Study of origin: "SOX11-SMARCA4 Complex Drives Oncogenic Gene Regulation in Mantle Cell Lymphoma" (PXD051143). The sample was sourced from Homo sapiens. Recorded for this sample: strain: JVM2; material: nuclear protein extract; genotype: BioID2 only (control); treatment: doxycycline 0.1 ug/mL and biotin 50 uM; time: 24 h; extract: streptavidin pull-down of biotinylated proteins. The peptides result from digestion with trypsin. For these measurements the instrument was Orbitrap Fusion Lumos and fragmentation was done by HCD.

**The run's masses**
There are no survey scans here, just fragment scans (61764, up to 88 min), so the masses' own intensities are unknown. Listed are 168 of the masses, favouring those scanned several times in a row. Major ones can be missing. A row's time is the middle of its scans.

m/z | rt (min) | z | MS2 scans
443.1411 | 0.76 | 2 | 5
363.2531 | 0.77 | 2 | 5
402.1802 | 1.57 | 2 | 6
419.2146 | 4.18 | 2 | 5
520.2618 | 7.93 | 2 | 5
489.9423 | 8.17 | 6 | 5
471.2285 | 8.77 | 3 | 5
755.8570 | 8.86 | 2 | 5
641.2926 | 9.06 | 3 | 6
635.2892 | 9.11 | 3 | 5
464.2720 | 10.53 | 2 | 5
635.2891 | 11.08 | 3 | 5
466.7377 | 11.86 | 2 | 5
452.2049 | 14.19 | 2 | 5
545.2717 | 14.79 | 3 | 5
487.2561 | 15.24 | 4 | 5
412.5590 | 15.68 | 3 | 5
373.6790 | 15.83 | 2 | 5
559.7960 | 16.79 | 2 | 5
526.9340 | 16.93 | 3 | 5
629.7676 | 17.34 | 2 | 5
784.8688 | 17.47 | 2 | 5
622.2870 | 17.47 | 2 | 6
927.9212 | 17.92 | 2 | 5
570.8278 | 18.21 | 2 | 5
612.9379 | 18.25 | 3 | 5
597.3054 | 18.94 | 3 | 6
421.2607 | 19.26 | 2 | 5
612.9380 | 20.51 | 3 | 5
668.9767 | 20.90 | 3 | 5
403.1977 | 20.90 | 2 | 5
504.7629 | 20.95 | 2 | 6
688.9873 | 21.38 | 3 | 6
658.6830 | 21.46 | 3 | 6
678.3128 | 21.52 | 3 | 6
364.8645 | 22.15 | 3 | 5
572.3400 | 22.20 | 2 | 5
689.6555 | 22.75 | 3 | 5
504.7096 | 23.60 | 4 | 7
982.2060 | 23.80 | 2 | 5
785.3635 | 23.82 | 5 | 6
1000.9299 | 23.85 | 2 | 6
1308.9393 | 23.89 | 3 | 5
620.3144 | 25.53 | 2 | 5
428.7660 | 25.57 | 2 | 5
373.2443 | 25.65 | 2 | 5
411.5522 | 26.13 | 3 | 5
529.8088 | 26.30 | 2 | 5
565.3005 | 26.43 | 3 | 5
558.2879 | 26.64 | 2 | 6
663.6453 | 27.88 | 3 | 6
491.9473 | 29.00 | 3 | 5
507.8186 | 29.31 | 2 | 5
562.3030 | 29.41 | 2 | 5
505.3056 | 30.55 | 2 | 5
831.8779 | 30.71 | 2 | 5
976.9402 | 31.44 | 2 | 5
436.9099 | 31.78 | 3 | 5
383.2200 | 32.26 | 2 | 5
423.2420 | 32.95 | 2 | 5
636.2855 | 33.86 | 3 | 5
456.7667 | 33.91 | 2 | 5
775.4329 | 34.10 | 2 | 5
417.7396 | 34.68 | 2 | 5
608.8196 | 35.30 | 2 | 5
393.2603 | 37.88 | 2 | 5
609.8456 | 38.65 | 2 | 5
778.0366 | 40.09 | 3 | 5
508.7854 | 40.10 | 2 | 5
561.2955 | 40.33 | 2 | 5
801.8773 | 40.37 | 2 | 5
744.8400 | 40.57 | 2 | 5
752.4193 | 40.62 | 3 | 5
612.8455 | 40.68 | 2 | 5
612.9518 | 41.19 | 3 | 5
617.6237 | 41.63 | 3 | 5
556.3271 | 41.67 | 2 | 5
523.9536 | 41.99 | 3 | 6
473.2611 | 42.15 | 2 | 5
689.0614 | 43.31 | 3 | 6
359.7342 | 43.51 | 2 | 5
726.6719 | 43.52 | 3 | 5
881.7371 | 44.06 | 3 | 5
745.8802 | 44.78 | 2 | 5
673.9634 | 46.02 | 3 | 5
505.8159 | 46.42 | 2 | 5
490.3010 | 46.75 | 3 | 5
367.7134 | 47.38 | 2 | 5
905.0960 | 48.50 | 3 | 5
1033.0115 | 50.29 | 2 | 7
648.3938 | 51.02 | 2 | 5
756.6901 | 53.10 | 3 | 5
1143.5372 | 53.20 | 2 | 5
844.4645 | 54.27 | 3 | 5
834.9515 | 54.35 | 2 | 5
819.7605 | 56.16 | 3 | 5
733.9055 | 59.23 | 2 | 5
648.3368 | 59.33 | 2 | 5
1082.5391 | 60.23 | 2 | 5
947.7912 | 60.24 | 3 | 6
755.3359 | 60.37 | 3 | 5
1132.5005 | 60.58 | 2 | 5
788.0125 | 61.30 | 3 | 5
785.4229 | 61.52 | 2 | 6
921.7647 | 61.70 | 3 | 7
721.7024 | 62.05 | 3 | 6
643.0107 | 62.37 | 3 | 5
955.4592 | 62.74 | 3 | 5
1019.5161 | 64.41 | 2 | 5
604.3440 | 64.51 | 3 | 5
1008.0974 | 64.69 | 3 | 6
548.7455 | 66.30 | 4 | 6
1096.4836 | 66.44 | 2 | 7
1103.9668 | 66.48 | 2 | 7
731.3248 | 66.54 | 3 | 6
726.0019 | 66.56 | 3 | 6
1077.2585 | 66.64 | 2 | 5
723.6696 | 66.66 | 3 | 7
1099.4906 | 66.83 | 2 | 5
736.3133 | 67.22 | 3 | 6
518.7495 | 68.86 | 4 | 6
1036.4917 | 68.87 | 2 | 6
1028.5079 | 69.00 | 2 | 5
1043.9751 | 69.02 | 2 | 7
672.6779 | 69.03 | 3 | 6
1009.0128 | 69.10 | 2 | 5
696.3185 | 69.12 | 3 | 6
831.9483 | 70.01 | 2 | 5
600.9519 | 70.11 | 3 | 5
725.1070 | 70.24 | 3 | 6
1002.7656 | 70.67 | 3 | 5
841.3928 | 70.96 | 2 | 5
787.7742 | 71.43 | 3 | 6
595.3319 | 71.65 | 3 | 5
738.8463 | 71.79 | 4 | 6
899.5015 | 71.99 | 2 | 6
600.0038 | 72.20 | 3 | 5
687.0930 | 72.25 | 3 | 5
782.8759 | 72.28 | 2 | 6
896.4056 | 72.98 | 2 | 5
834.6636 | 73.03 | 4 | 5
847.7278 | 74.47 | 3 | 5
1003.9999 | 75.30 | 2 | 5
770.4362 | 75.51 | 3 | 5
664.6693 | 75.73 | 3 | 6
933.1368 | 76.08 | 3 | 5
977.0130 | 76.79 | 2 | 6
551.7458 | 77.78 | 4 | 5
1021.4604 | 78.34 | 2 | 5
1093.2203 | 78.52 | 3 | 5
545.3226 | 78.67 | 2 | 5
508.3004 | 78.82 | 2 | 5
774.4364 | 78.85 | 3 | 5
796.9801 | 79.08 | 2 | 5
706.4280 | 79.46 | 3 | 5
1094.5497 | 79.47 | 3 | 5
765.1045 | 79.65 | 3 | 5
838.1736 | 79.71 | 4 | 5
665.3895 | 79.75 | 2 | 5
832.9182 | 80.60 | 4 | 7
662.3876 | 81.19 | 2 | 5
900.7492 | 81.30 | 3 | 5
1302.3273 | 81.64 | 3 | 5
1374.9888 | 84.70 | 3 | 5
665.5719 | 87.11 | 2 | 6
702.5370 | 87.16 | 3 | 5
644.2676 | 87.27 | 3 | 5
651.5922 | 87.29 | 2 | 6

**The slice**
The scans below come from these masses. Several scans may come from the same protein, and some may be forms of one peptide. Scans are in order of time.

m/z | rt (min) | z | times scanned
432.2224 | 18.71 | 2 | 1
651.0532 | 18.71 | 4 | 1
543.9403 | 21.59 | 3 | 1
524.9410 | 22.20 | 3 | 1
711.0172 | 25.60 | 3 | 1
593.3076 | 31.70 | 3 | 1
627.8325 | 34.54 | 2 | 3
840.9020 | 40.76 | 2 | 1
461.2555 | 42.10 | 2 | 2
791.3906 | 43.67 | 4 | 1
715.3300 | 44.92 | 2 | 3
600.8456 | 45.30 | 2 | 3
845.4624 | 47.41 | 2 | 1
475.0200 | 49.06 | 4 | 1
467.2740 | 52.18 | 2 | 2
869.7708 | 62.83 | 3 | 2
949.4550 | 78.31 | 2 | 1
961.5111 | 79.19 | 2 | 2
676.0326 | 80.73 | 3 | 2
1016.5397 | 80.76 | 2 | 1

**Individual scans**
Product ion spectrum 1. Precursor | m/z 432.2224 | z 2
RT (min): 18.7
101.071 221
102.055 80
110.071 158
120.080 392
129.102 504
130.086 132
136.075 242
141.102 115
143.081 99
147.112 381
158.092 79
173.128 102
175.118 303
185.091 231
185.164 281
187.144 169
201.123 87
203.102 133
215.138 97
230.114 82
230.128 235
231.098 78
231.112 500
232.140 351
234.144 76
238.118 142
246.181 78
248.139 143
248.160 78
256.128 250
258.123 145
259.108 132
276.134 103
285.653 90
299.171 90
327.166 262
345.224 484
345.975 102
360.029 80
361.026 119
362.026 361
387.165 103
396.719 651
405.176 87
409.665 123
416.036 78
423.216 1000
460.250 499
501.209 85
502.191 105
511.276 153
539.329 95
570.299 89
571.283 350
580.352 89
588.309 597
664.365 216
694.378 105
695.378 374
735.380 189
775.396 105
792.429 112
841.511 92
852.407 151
Explained peaks:
| m/z | ion |
|---|---|
| 101.071 | a1 |
| 120.080 | immonium F |
| 158.092 | y1-NH3 |
| 175.118 | y1 |
| 232.140 | y2 |
| 248.139 | a2 |
| 258.123 | b2-H2O |
| 259.108 | b2-NH3 |
| 276.134 | b2 |
| 285.653 | y5-H2O++ |
| 345.224 | y3 |
| 387.165 | b3-NH3 |
| 423.216 | parent-H2O++ |
| 460.250 | y4 |
| 501.209 | b4-H2O |
| 502.191 | b4-NH3 |
| 570.299 | y5-H2O |
| 571.283 | y5-NH3 |
| 588.309 | y5 |
| 735.380 | y6 |
Peptide call: QFQDLGR (0.99)
Source protein: Probable ATP-dependent RNA helicase DDX23 (DDX23, Q9BUQ8)

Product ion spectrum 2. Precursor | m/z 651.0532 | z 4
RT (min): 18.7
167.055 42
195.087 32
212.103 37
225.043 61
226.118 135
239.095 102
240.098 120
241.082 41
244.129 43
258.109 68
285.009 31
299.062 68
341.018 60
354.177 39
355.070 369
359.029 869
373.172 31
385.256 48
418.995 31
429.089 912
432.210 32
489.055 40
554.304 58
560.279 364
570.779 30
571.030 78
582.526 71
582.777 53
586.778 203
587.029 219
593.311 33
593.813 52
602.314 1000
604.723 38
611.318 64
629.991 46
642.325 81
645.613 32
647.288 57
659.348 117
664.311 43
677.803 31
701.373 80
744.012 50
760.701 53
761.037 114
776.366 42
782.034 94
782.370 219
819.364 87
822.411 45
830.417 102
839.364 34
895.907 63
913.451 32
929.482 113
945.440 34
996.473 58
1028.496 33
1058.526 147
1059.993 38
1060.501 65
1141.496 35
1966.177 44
Explained peaks:
| m/z | ion |
|---|---|
| 240.098 | b2-H2O |
| 241.082 | b2-NH3 |
| 258.109 | b2 |
| 586.778 | y21++++ |
| 587.029 | y21++++ isotope |
| 664.311 | y18+++ |
| 677.803 | y12++ |
| 782.034 | y21+++ |
| 782.370 | y21+++ isotope |
| 839.364 | y15++ |
| 895.907 | y16++ |
| 945.440 | y17++ |
| 1059.993 | y19++ |
| 1060.501 | y19++ isotope |
Peptide call: EQPQQTVIADHSLSASHM[Oxidation]ETTM[Oxidation]K (0.90)
Source protein: THO complex subunit 5 (THOC5, Q13769)

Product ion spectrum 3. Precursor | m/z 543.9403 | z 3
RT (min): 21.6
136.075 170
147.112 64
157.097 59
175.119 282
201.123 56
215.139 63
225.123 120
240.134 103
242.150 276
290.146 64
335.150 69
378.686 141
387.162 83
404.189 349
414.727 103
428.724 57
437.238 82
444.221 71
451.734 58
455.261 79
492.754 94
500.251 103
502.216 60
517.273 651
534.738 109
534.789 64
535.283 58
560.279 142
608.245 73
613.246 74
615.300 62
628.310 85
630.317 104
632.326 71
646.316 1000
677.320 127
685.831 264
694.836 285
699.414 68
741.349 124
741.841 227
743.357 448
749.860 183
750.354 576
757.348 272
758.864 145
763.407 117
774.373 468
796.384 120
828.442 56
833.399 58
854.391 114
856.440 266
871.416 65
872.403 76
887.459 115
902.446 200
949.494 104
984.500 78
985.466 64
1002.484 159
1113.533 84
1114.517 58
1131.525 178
Explained peaks:
| m/z | ion |
|---|---|
| 175.119 | y1 |
| 225.123 | b2-NH3 |
| 242.150 | b2 |
| 290.146 | y2 |
| 378.686 | y6-H2O++ |
| 387.162 | y3-NH3 |
| 404.189 | y3 |
| 428.724 | b7++ |
| 492.754 | b8++ |
| 500.251 | y4-NH3 |
| 502.216 | internal EKED |
| 517.273 | y4 |
| 628.310 | y5-H2O |
| 630.317 | y10++ |
| 646.316 | y5 |
| 685.831 | y11-H2O++ |
| 694.836 | y11++ |
| 743.357 | b6 |
| 749.860 | y12-H2O++ |
| 750.354 | y12-NH3++ |
| 757.348 | y6-NH3 |
| 758.864 | y12++ |
| 774.373 | y6 |
| 828.442 | a7 |
| 856.440 | b7 |
| 887.459 | y7 |
| 984.500 | b8 |
| 985.466 | y8-NH3 |
| 1002.484 | y8 |
| 1113.533 | b9 |
| 1131.525 | y9 |
Peptide call: LQEKEDLQELNDR (0.99)
Source protein: Prelamin-A/C (LMNA, P02545)

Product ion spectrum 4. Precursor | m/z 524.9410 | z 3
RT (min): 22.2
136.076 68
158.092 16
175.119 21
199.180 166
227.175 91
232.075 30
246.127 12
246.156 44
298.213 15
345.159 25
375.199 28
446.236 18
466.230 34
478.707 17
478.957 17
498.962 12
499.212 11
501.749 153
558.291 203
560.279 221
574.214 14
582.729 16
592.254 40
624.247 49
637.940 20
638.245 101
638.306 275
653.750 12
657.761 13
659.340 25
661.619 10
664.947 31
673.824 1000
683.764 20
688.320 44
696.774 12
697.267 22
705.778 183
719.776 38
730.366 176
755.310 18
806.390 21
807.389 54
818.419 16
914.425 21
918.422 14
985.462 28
Explained peaks:
| m/z | ion |
|---|---|
| 199.180 | a2 |
| 227.175 | b2 |
| 232.075 | internal AC[Carbamidomethyl] |
| 246.156 | y2 |
| 298.213 | b3 |
| 345.159 | internal LAC[Carbamidomethyl] |
| 466.230 | y8++ |
| 501.749 | y9++ |
| 558.291 | y10++ |
| 638.306 | y11++ |
| 673.824 | y12++ |
| 688.320 | y6 |
| 730.366 | y13++ |
| 914.425 | y8-NH3 |
| 985.462 | y9-NH3 |
Peptide call: LLAC[Carbamidomethyl]IASRPGQC[Carbamidomethyl]GR[Methyl] (0.30); LLAC[Carbamidomethyl]IASR[Methyl]PGQC[Carbamidomethyl]GR (0.15); something else (0.55)
Localization is not certain.
Source protein: Small ribosomal subunit protein eS8 (RPS8, P62241), if the peptide is right

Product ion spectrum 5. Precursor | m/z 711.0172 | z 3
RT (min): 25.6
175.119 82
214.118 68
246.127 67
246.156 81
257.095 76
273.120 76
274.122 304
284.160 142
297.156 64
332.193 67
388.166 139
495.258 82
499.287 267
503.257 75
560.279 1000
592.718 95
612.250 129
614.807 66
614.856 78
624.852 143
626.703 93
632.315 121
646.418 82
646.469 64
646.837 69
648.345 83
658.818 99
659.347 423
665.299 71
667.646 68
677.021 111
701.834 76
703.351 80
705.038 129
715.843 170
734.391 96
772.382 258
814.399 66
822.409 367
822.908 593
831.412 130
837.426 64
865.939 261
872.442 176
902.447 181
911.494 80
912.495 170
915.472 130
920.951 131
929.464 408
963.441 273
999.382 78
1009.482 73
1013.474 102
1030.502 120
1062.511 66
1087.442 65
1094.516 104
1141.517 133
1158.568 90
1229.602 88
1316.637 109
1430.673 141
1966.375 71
Explained peaks:
| m/z | ion |
|---|---|
| 214.118 | internal NV |
| 246.127 | a2 |
| 273.120 | internal NSA |
| 274.122 | b2 |
| 332.193 | y3 |
| 388.166 | b3 |
| 495.258 | y4 |
| 632.315 | y5 |
| 658.818 | y12++ |
| 703.351 | y6 |
| 715.843 | y13++ |
| 772.382 | y14++ |
| 822.908 | y15++ |
| 831.412 | y7 |
| 872.442 | y16++ |
| 902.447 | b8 |
| 920.951 | y17-NH3++ |
| 929.464 | y17++ |
| 1009.482 | y18++ |
| 1013.474 | y9-NH3 |
| 1030.502 | y9 |
| 1158.568 | y10 |
| 1229.602 | b11 |
| 1316.637 | y12 |
| 1430.673 | y13 |
Peptide call: LC[Carbamidomethyl]NVTLNSAQQAQAHYQGK (0.99)
Source protein: Zinc finger matrin-type protein 3 (ZMAT3, Q9HA38)

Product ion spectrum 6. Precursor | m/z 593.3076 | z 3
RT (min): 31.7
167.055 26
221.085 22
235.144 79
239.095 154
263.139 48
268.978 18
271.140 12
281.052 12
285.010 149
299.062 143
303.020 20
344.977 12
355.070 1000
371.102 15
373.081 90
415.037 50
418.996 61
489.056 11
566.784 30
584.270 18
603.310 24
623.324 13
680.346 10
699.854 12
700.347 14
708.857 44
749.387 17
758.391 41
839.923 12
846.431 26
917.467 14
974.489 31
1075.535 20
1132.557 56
Explained peaks:
| m/z | ion |
|---|---|
| 235.144 | a2 |
| 263.139 | b2 |
| 271.140 | internal VGN |
| 566.784 | y11++ |
| 603.310 | y5 |
| 623.324 | y12++ |
| 680.346 | y13++ |
| 699.854 | y14-H2O++ |
| 700.347 | y14-NH3++ |
| 708.857 | y14++ |
| 749.387 | y15-H2O++ |
| 758.391 | y15++ |
| 839.923 | y16++ |
| 846.431 | y7 |
| 917.467 | y8 |
| 974.489 | y9 |
| 1075.535 | y10 |
| 1132.557 | y11 |
Peptide call: VYVGNLGTGAGK[Carboxymethyl]GELER (0.75); something else (0.25)
Source protein: Serine/arginine-rich splicing factor 7 (SRSF7, Q16629), if the peptide is right

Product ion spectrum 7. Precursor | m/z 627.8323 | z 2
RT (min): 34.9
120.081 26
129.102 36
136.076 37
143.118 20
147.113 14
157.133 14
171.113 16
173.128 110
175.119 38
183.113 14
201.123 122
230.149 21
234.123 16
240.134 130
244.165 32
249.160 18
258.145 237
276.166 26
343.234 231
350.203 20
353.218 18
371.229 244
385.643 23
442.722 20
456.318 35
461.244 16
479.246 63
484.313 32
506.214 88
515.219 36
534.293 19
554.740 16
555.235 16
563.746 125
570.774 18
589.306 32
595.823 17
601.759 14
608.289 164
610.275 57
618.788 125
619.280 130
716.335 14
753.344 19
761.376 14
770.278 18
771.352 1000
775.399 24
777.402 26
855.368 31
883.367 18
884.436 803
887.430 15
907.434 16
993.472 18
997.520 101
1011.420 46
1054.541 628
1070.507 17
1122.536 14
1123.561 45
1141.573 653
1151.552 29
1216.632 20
Explained peaks: none made
Peptide call: no confident match

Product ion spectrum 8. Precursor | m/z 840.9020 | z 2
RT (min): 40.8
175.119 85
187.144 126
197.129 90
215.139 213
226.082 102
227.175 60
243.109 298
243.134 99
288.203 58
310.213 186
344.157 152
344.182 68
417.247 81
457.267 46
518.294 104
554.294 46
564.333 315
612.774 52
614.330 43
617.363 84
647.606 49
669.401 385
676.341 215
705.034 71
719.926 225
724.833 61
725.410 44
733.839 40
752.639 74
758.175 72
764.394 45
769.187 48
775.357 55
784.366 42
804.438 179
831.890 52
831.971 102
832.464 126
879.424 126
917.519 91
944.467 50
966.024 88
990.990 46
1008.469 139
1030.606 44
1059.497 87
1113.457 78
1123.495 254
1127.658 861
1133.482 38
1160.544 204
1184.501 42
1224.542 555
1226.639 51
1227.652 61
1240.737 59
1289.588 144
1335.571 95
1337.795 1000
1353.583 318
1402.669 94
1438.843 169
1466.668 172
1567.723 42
Explained peaks:
| m/z | ion |
|---|---|
| 175.119 | y1 |
| 187.144 | a2 |
| 197.129 | b2-H2O |
| 215.139 | b2 |
| 288.203 | y2 |
| 310.213 | b3-H2O |
| 344.182 | internal TLE |
| 417.247 | y3 |
| 457.267 | b4 |
| 518.294 | y4 |
| 612.774 | y10++ |
| 617.363 | y5 |
| 724.833 | y12-H2O++ |
| 733.839 | y12++ |
| 764.394 | y6 |
| 775.357 | y13-H2O++ |
| 784.366 | y13++ |
| 879.424 | y7 |
| 944.467 | y8-CH4SO |
| 1008.469 | y8 |
| 1059.497 | y9-CH4SO |
| 1123.495 | y9 |
| 1160.544 | y10-CH4SO |
| 1224.542 | y10 |
| 1289.588 | y11-CH4SO |
| 1335.571 | y11-H2O |
| 1353.583 | y11 |
| 1402.669 | y12-CH4SO |
| 1466.668 | y12 |
| 1567.723 | y13 |
Peptide call: ITLETDEDM[Oxidation]VTEIR (0.99)
Source protein: Splicing factor 3B subunit 3 (SF3B3, Q15393)

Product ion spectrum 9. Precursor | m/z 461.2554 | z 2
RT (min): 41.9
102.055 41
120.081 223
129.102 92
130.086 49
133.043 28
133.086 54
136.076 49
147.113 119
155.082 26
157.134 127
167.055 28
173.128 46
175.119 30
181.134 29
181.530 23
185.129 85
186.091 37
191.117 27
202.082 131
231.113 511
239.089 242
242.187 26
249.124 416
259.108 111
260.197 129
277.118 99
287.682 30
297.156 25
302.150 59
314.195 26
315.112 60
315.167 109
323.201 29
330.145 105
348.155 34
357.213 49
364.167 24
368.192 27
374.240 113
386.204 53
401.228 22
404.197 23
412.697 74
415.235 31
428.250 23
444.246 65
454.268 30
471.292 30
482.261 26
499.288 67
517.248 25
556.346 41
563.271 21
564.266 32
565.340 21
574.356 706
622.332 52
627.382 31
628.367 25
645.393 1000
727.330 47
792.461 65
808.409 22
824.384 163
Explained peaks:
| m/z | ion |
|---|---|
| 102.055 | a1 |
| 120.081 | immonium F |
| 129.102 | y1-H2O |
| 130.086 | y1-NH3 |
| 147.113 | y1 |
| 157.134 | internal AL-CO |
| 185.129 | internal AL |
| 202.082 | internal SN |
| 242.187 | y2-H2O |
| 249.124 | a2 |
| 259.108 | b2-H2O |
| 260.197 | y2 |
| 277.118 | b2 |
| 287.682 | y5++ |
| 297.156 | internal LSN-H2O |
| 314.195 | y6-H2O++ |
| 315.167 | internal LSN |
| 323.201 | y6++ |
| 330.145 | b3-H2O |
| 348.155 | b3 |
| 357.213 | y3-NH3 |
| 374.240 | y3 |
| 386.204 | internal ALSN |
| 428.250 | internal LSNL |
| 444.246 | y4-NH3 |
| 556.346 | y5-H2O |
| 574.356 | y5 |
| 627.382 | y6-H2O |
| 628.367 | y6-NH3 |
| 645.393 | y6 |
| 792.461 | y7 |
Peptide call: EFALSNLK (0.99)
Source protein: Probable ATP-dependent RNA helicase DDX23 (DDX23, Q9BUQ8)

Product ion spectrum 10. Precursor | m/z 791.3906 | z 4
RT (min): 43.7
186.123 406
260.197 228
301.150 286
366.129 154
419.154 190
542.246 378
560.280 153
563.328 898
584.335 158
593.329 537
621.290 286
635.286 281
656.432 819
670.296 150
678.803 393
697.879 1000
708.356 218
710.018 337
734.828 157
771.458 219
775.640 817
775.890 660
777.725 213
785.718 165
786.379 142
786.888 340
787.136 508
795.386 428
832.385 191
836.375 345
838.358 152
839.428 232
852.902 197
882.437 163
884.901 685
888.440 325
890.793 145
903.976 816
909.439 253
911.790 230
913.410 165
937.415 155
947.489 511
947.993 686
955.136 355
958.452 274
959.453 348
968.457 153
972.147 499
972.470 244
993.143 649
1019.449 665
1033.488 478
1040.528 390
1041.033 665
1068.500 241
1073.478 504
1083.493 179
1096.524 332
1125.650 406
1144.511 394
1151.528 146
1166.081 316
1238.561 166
Explained peaks:
| m/z | ion |
|---|---|
| 186.123 | b2 |
| 260.197 | y2 |
| 301.150 | b3 |
| 542.246 | b11++ |
| 563.328 | y10++ |
| 635.286 | b12++ |
| 656.432 | y6 |
| 678.803 | b13++ |
| 697.879 | y13++ |
| 771.458 | y7 |
| 777.725 | y22+++ |
| 786.888 | parent-H2O++++ |
| 787.136 | parent-NH3++++ |
| 832.385 | b8 |
| 836.375 | b24+++ |
| 884.901 | b17++ |
| 903.976 | y17++ |
| 911.790 | y26+++ |
| 913.410 | b18++ |
| 947.489 | y18++ |
| 947.993 | y18++ isotope |
| 968.457 | b28+++ |
| 993.143 | y28+++ |
| 1019.449 | b20++ |
| 1040.528 | y19++ |
| 1041.033 | y19++ isotope |
| 1083.493 | b11 |
| 1125.650 | y10 |
| 1166.081 | y22++ |
Peptide call: GKDEAM[Oxidation]AIGGHWSPSLDGPDPEKDPSVLIK (0.90)
Source protein: Cell division cycle and apoptosis regulator protein 1 (CCAR1, Q8IX12)
Likely also present: DKLNINPEDGMADYSDPSYVK (3+), giving b5 584.335, y5 593.329, y6 708.356, y7 795.386, y8 958.452, y9 1073.478, b10 1096.524, y10 1144.511

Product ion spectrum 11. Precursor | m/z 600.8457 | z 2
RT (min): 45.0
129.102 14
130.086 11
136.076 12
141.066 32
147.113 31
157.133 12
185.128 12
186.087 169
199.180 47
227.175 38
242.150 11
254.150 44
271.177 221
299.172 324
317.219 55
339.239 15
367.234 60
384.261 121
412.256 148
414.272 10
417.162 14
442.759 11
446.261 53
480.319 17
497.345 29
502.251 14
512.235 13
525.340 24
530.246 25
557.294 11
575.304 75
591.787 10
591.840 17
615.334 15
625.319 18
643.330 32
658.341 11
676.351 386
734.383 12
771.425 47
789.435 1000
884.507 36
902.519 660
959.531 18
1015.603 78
Explained peaks:
| m/z | ion |
|---|---|
| 129.102 | y1-H2O |
| 130.086 | y1-NH3 |
| 147.113 | y1 |
| 157.133 | internal AI-CO |
| 185.128 | internal AI |
| 199.180 | internal II-CO |
| 227.175 | internal II |
| 271.177 | a3 |
| 299.172 | b3 |
| 384.261 | a4 |
| 412.256 | b4 |
| 442.759 | y7-H2O++ |
| 497.345 | a5 |
| 525.340 | b5 |
| 530.246 | internal EK[Lactyl]EA |
| 591.840 | parent-H2O++ |
| 658.341 | y5-H2O |
| 676.351 | y5 |
| 771.425 | y6-H2O |
| 789.435 | y6 |
| 884.507 | y7-H2O |
| 902.519 | y7 |
Peptide call: QVAIIEK[Lactyl]EAK (0.40); something else (0.60)
Source protein: Serine/threonine-protein kinase TAO3 (TAOK3, Q9H2K8), if the peptide is right

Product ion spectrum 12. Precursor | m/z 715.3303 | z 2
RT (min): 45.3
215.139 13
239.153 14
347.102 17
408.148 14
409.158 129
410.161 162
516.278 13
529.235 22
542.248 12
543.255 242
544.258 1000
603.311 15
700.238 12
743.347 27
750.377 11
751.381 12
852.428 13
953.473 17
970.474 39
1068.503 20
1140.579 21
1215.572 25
Explained peaks:
| m/z | ion |
|---|---|
| 347.102 | b3 |
| 743.347 | y6 |
| 970.474 | y8 |
| 1140.579 | y10 |
Peptide call: C[Carbamidomethyl]EGINISGNFYR (0.90)
Source protein: Large ribosomal subunit protein uL13 (RPL13A, P40429)

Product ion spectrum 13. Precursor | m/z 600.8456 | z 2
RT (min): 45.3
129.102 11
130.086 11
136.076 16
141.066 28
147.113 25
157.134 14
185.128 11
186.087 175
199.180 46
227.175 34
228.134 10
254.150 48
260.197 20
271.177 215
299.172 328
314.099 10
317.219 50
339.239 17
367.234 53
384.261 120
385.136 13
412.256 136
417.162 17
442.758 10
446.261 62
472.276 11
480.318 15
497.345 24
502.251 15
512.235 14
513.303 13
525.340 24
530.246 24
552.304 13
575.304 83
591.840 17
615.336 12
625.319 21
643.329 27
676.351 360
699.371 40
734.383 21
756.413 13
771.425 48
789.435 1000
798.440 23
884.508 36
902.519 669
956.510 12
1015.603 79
Explained peaks:
| m/z | ion |
|---|---|
| 129.102 | y1-H2O |
| 130.086 | y1-NH3 |
| 147.113 | y1 |
| 157.134 | internal AI-CO |
| 185.128 | internal AI |
| 199.180 | internal II-CO |
| 227.175 | internal II |
| 228.134 | b2 |
| 271.177 | a3 |
| 299.172 | b3 |
| 384.261 | a4 |
| 412.256 | b4 |
| 442.758 | y7-H2O++ |
| 497.345 | a5 |
| 525.340 | b5 |
| 530.246 | internal EK[Lactyl]EA |
| 591.840 | parent-H2O++ |
| 676.351 | y5 |
| 771.425 | y6-H2O |
| 789.435 | y6 |
| 884.508 | y7-H2O |
| 902.519 | y7 |
Peptide call: QVAIIEK[Lactyl]EAK (0.75); something else (0.25)
Source protein: Serine/threonine-protein kinase TAO3 (TAOK3, Q9H2K8), if the peptide is right

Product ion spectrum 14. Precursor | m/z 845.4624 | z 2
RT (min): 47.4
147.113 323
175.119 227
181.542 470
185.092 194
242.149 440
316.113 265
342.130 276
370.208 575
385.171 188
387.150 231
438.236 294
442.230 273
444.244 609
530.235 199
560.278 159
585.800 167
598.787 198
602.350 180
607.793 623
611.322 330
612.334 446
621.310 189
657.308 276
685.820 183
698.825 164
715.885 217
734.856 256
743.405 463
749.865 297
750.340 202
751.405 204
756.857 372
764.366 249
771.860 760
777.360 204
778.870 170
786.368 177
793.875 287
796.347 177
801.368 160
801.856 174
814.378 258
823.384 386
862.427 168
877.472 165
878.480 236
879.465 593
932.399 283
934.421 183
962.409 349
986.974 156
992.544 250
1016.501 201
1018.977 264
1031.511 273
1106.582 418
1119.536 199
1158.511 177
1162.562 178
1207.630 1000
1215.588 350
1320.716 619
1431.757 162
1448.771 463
Explained peaks:
| m/z | ion |
|---|---|
| 147.113 | y1 |
| 242.149 | b2 |
| 370.208 | b3 |
| 438.236 | y3 |
| 442.230 | internal IQAE |
| 715.885 | y12-H2O++ |
| 751.405 | y6 |
| 862.427 | y7-NH3 |
| 879.465 | y7 |
| 992.544 | y8 |
| 1106.582 | y9 |
| 1207.630 | y10 |
| 1320.716 | y11 |
| 1431.757 | y12-NH3 |
| 1448.771 | y12 |
Peptide call: LQQITNIQAEIYQK (0.99)
Source protein: HAUS augmin-like complex subunit 2 (HAUS2, Q9NVX0)

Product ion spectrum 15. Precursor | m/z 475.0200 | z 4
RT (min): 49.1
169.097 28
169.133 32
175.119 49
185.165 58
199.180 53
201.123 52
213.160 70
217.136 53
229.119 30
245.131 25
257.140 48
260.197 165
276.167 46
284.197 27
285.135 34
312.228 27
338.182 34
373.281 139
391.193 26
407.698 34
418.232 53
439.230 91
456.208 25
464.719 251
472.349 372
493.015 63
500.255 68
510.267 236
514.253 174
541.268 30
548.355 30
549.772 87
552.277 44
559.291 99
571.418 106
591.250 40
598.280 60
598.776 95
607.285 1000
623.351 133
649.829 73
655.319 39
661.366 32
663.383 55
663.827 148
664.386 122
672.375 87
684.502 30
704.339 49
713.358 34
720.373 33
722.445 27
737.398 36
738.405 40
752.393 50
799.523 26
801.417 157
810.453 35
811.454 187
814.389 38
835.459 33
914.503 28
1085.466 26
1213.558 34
Explained peaks:
| m/z | ion |
|---|---|
| 169.097 | b2-NH3 |
| 185.165 | internal LV-CO |
| 201.123 | internal DL-CO |
| 213.160 | internal LV |
| 229.119 | internal DL |
| 260.197 | y2 |
| 312.228 | internal LVV |
| 373.281 | y3 |
| 407.698 | b8++ |
| 456.208 | b9-NH3++ |
| 464.719 | b9++ |
| 472.349 | y4 |
| 514.253 | b10++ |
| 549.772 | b11++ |
| 571.418 | y5 |
| 598.280 | b12-H2O++ |
| 598.776 | b12-NH3++ |
| 607.285 | b12++ |
| 655.319 | b13-NH3++ |
| 663.827 | b13++ |
| 684.502 | y6 |
| 713.358 | b14++ |
| 799.523 | y7 |
| 814.389 | b8 |
| 1213.558 | b12 |
Peptide call: KGTMTTGHNVADLVVILK (0.99)
Source protein: Interleukin enhancer-binding factor 2 (ILF2, Q12905)

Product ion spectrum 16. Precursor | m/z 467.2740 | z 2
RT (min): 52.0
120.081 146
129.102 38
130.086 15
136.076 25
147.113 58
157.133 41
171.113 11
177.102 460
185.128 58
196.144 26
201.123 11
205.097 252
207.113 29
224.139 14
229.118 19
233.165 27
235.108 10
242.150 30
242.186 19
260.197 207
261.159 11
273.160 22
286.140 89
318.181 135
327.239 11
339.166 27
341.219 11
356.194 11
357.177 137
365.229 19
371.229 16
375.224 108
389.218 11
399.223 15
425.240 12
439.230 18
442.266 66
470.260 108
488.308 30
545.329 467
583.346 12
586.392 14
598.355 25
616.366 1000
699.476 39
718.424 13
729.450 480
Explained peaks:
| m/z | ion |
|---|---|
| 120.081 | immonium F |
| 129.102 | y1-H2O |
| 130.086 | y1-NH3 |
| 147.113 | y1 |
| 157.133 | internal IA-CO |
| 171.113 | internal GI |
| 177.102 | a2 |
| 185.128 | internal IA |
| 201.123 | internal ID-CO |
| 205.097 | b2 |
| 229.118 | internal ID |
| 233.165 | internal FI-CO |
| 242.150 | internal IAG |
| 242.186 | y2-H2O |
| 260.197 | y2 |
| 261.159 | internal FI |
| 286.140 | internal GID |
| 318.181 | b3 |
| 357.177 | internal AGID |
| 365.229 | y7++ |
| 375.224 | y3 |
| 389.218 | b4 |
| 399.223 | internal GIDL |
| 488.308 | y4 |
| 545.329 | y5 |
| 598.355 | y6-H2O |
| 616.366 | y6 |
| 729.450 | y7 |
Peptide call: GFIAGIDLK (0.99)
Source protein: Probable ATP-dependent RNA helicase DDX23 (DDX23, Q9BUQ8)

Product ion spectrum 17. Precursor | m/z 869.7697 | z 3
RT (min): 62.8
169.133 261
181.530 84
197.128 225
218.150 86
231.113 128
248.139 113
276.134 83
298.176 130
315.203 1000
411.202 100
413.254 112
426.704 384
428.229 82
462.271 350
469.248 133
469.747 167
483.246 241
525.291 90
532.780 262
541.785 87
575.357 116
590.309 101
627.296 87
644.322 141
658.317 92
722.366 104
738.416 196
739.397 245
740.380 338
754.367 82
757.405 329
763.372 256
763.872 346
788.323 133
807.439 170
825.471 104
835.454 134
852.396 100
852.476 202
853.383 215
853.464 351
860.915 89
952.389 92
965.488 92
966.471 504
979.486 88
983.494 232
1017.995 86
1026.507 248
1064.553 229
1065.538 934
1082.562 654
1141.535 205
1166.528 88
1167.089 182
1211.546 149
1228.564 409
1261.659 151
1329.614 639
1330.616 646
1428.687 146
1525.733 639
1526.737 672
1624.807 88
Explained peaks:
| m/z | ion |
|---|---|
| 169.133 | internal VP-CO |
| 197.128 | internal VP |
| 218.150 | y2 |
| 248.139 | a2 |
| 276.134 | b2 |
| 298.176 | y3-NH3 |
| 315.203 | y3 |
| 426.704 | b8-H2O++ |
| 462.271 | y4 |
| 483.246 | b9-H2O++ |
| 532.780 | b10-H2O++ |
| 541.785 | b10++ |
| 575.357 | y5 |
| 590.309 | b11++ |
| 658.317 | b6-H2O |
| 738.416 | y6 |
| 754.367 | y13-H2O++ |
| 763.372 | y13++ |
| 763.872 | y13++ isotope |
| 852.396 | b8-H2O |
| 853.383 | b8-NH3 |
| 965.488 | b9-H2O |
| 983.494 | b9 |
| 1026.507 | y8 |
| 1064.553 | b10-H2O |
| 1065.538 | b10-NH3 |
| 1082.562 | b10 |
| 1141.535 | y9 |
| 1211.546 | y10-NH3 |
| 1228.564 | y10 |
| 1261.659 | b12-NH3 |
| 1329.614 | y11 |
| 1330.616 | y11 isotope |
| 1428.687 | y12 |
| 1525.733 | y13 |
| 1526.737 | y13 isotope |
| 1624.807 | y14 |
Peptide call: QFASLEHGIVPVTSDC[Carbamidomethyl]QYLFPAK (0.99)
Source protein: THO complex subunit 5 (THOC5, Q13769)

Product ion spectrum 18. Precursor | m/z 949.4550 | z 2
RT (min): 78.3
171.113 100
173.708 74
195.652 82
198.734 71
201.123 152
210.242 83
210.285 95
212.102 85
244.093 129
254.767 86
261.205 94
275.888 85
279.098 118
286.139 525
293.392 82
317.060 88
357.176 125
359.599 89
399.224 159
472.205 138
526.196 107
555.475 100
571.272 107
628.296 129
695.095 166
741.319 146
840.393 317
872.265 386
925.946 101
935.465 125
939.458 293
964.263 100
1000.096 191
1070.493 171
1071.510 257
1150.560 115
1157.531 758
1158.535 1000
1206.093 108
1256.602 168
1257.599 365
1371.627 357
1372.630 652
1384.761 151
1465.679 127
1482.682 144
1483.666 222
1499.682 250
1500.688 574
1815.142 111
Explained peaks:
| m/z | ion |
|---|---|
| 171.113 | b2 |
| 201.123 | y2-NH3 |
| 286.139 | b3 |
| 357.176 | internal DIQ |
| 399.224 | b4 |
| 472.205 | internal DIQD |
| 741.319 | y6 |
| 840.393 | y7 |
| 939.458 | y8 |
| 1070.493 | y9 |
| 1157.531 | y10 |
| 1158.535 | y10 isotope |
| 1256.602 | y11 |
| 1371.627 | y12 |
| 1499.682 | y13 |
Peptide call: GIDIQDVSMVVNYDMAK (0.99)
Source protein: Probable ATP-dependent RNA helicase DDX23 (DDX23, Q9BUQ8)

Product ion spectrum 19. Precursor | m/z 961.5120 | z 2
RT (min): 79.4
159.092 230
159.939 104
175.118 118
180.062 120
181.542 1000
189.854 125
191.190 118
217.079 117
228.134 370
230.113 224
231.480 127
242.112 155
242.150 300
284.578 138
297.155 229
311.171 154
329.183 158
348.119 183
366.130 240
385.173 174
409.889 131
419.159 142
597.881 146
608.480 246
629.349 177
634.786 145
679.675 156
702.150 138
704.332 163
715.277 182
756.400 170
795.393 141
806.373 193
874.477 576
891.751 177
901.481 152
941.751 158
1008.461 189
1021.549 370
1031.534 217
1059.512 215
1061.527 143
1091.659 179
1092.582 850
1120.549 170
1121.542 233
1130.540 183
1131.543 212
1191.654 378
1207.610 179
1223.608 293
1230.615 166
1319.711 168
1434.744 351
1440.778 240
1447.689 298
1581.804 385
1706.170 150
Explained peaks:
| m/z | ion |
|---|---|
| 175.118 | y1 |
| 228.134 | internal GAV |
| 242.150 | b3 |
| 874.477 | y7 |
| 901.481 | b9 |
| 1021.549 | y8 |
| 1092.582 | y9 |
| 1191.654 | y10 |
| 1319.711 | y11 |
| 1434.744 | y12 |
| 1581.804 | y13 |
Peptide call: LGAVFN[Deamidated]QVAFPLQYTPR (0.98)
Source protein: Splicing factor 3B subunit 3 (SF3B3, Q15393)

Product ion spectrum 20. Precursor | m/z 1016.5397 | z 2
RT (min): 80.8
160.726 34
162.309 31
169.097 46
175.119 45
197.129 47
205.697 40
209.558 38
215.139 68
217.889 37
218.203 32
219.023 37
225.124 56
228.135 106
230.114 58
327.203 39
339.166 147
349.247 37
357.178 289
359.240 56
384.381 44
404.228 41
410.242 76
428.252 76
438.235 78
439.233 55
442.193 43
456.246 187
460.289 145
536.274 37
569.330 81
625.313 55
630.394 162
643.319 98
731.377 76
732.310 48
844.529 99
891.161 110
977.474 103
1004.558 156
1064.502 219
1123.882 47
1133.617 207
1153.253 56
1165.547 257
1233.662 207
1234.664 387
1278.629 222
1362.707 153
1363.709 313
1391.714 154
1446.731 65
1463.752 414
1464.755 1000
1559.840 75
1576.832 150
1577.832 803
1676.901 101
Explained peaks:
| m/z | ion |
|---|---|
| 175.119 | y1 |
| 215.139 | a2 |
| 225.124 | b2-H2O |
| 327.203 | internal LNV |
| 339.166 | b3-H2O |
| 357.178 | b3 |
| 359.240 | y3 |
| 428.252 | a4 |
| 438.235 | b4-H2O |
| 456.246 | b4 |
| 460.289 | y4 |
| 569.330 | b5 |
| 630.394 | y6 |
| 844.529 | y8 |
| 1004.558 | y9 |
| 1233.662 | y11 |
| 1362.707 | y12 |
| 1446.731 | y13-NH3 |
| 1463.752 | y13 |
| 1576.832 | y14 |
Peptide call: ELNVITETQC[Carbamidomethyl]TLGLTALR (0.99)
Source protein: PHD finger protein 10 (PHF10, Q8WUB8)
Likely also present: INTQWLLTSGTTEANAWK (2+), giving b2 228.135, y3 404.228, b5 643.319, y9 977.474, y10 1064.502, y11 1165.547, y12 1278.629, y13 1391.714

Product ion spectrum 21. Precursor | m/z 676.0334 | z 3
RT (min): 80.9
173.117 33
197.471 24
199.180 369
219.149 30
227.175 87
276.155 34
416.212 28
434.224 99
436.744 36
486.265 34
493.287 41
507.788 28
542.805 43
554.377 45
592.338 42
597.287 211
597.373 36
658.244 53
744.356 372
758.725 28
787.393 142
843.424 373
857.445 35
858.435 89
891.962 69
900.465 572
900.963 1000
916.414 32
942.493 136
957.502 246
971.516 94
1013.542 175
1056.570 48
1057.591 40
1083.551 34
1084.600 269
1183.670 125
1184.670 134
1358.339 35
Explained peaks:
| m/z | ion |
|---|---|
| 199.180 | a2 |
| 227.175 | b2 |
| 276.155 | y2 |
| 416.212 | y4-H2O |
| 434.224 | y4 |
| 542.805 | b10++ |
| 592.338 | b11++ |
| 597.287 | y5 |
| 744.356 | y6 |
| 787.393 | b7 |
| 843.424 | y7 |
| 942.493 | y8 |
| 1013.542 | parent++ |
| 1084.600 | b10 |
| 1183.670 | b11 |
| 1184.670 | b11 isotope |
Peptide call: IISSDRDLLAVVFYGTEK (0.99)
Source protein: X-ray repair cross-complementing protein 6 (XRCC6, P12956)

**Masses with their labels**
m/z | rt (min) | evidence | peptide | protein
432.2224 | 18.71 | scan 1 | QFQDLGR | DDX23
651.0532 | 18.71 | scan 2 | EQPQQTVIADHSLSASHM[Oxidation]ETTM[Oxidation]K | THOC5
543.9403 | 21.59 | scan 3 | LQEKEDLQELNDR | LMNA
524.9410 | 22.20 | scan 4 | LLAC[Carbamidomethyl]IASRPGQC[Carbamidomethyl]GR[Methyl] (only a guess) | RPS8, if the peptide is right
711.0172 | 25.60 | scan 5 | LC[Carbamidomethyl]NVTLNSAQQAQAHYQGK | ZMAT3
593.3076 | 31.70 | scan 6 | VYVGNLGTGAGK[Carboxymethyl]GELER (uncertain) | SRSF7, if the peptide is right
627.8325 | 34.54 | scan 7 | unknown | -
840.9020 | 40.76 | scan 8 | ITLETDEDM[Oxidation]VTEIR | SF3B3
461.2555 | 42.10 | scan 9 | EFALSNLK | DDX23
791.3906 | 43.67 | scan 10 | GKDEAM[Oxidation]AIGGHWSPSLDGPDPEKDPSVLIK | CCAR1
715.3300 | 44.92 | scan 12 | C[Carbamidomethyl]EGINISGNFYR | RPL13A
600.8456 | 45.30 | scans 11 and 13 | QVAIIEK[Lactyl]EAK (uncertain) | TAOK3, if the peptide is right
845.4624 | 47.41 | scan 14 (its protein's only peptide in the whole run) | LQQITNIQAEIYQK | HAUS2 (rests on one peptide)
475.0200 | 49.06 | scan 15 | KGTMTTGHNVADLVVILK | ILF2
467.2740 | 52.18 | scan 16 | GFIAGIDLK | DDX23
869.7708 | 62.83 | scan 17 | QFASLEHGIVPVTSDC[Carbamidomethyl]QYLFPAK | THOC5
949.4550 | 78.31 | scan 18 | GIDIQDVSMVVNYDMAK | DDX23
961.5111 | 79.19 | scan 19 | LGAVFN[Deamidated]QVAFPLQYTPR | SF3B3
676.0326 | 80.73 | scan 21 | IISSDRDLLAVVFYGTEK | XRCC6
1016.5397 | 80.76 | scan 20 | ELNVITETQC[Carbamidomethyl]TLGLTALR | PHF10

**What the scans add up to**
- Scans 1, 9, 16 and 18: 4 peptides of Probable ATP-dependent RNA helicase DDX23 (DDX23, Q9BUQ8). These scans cover residues 197-203, 302-310, 704-711 and 727-743 of its 820 residues.
- Scans 2 and 17: 2 peptides of THO complex subunit 5 (THOC5, Q13769). These scans cover residues 455-477 and 492-514 of its 683 residues.
- Scans 8 and 19: 2 peptides of Splicing factor 3B subunit 3 (SF3B3, Q15393). These scans cover residues 313-326 and 770-786 of its 1217 residues.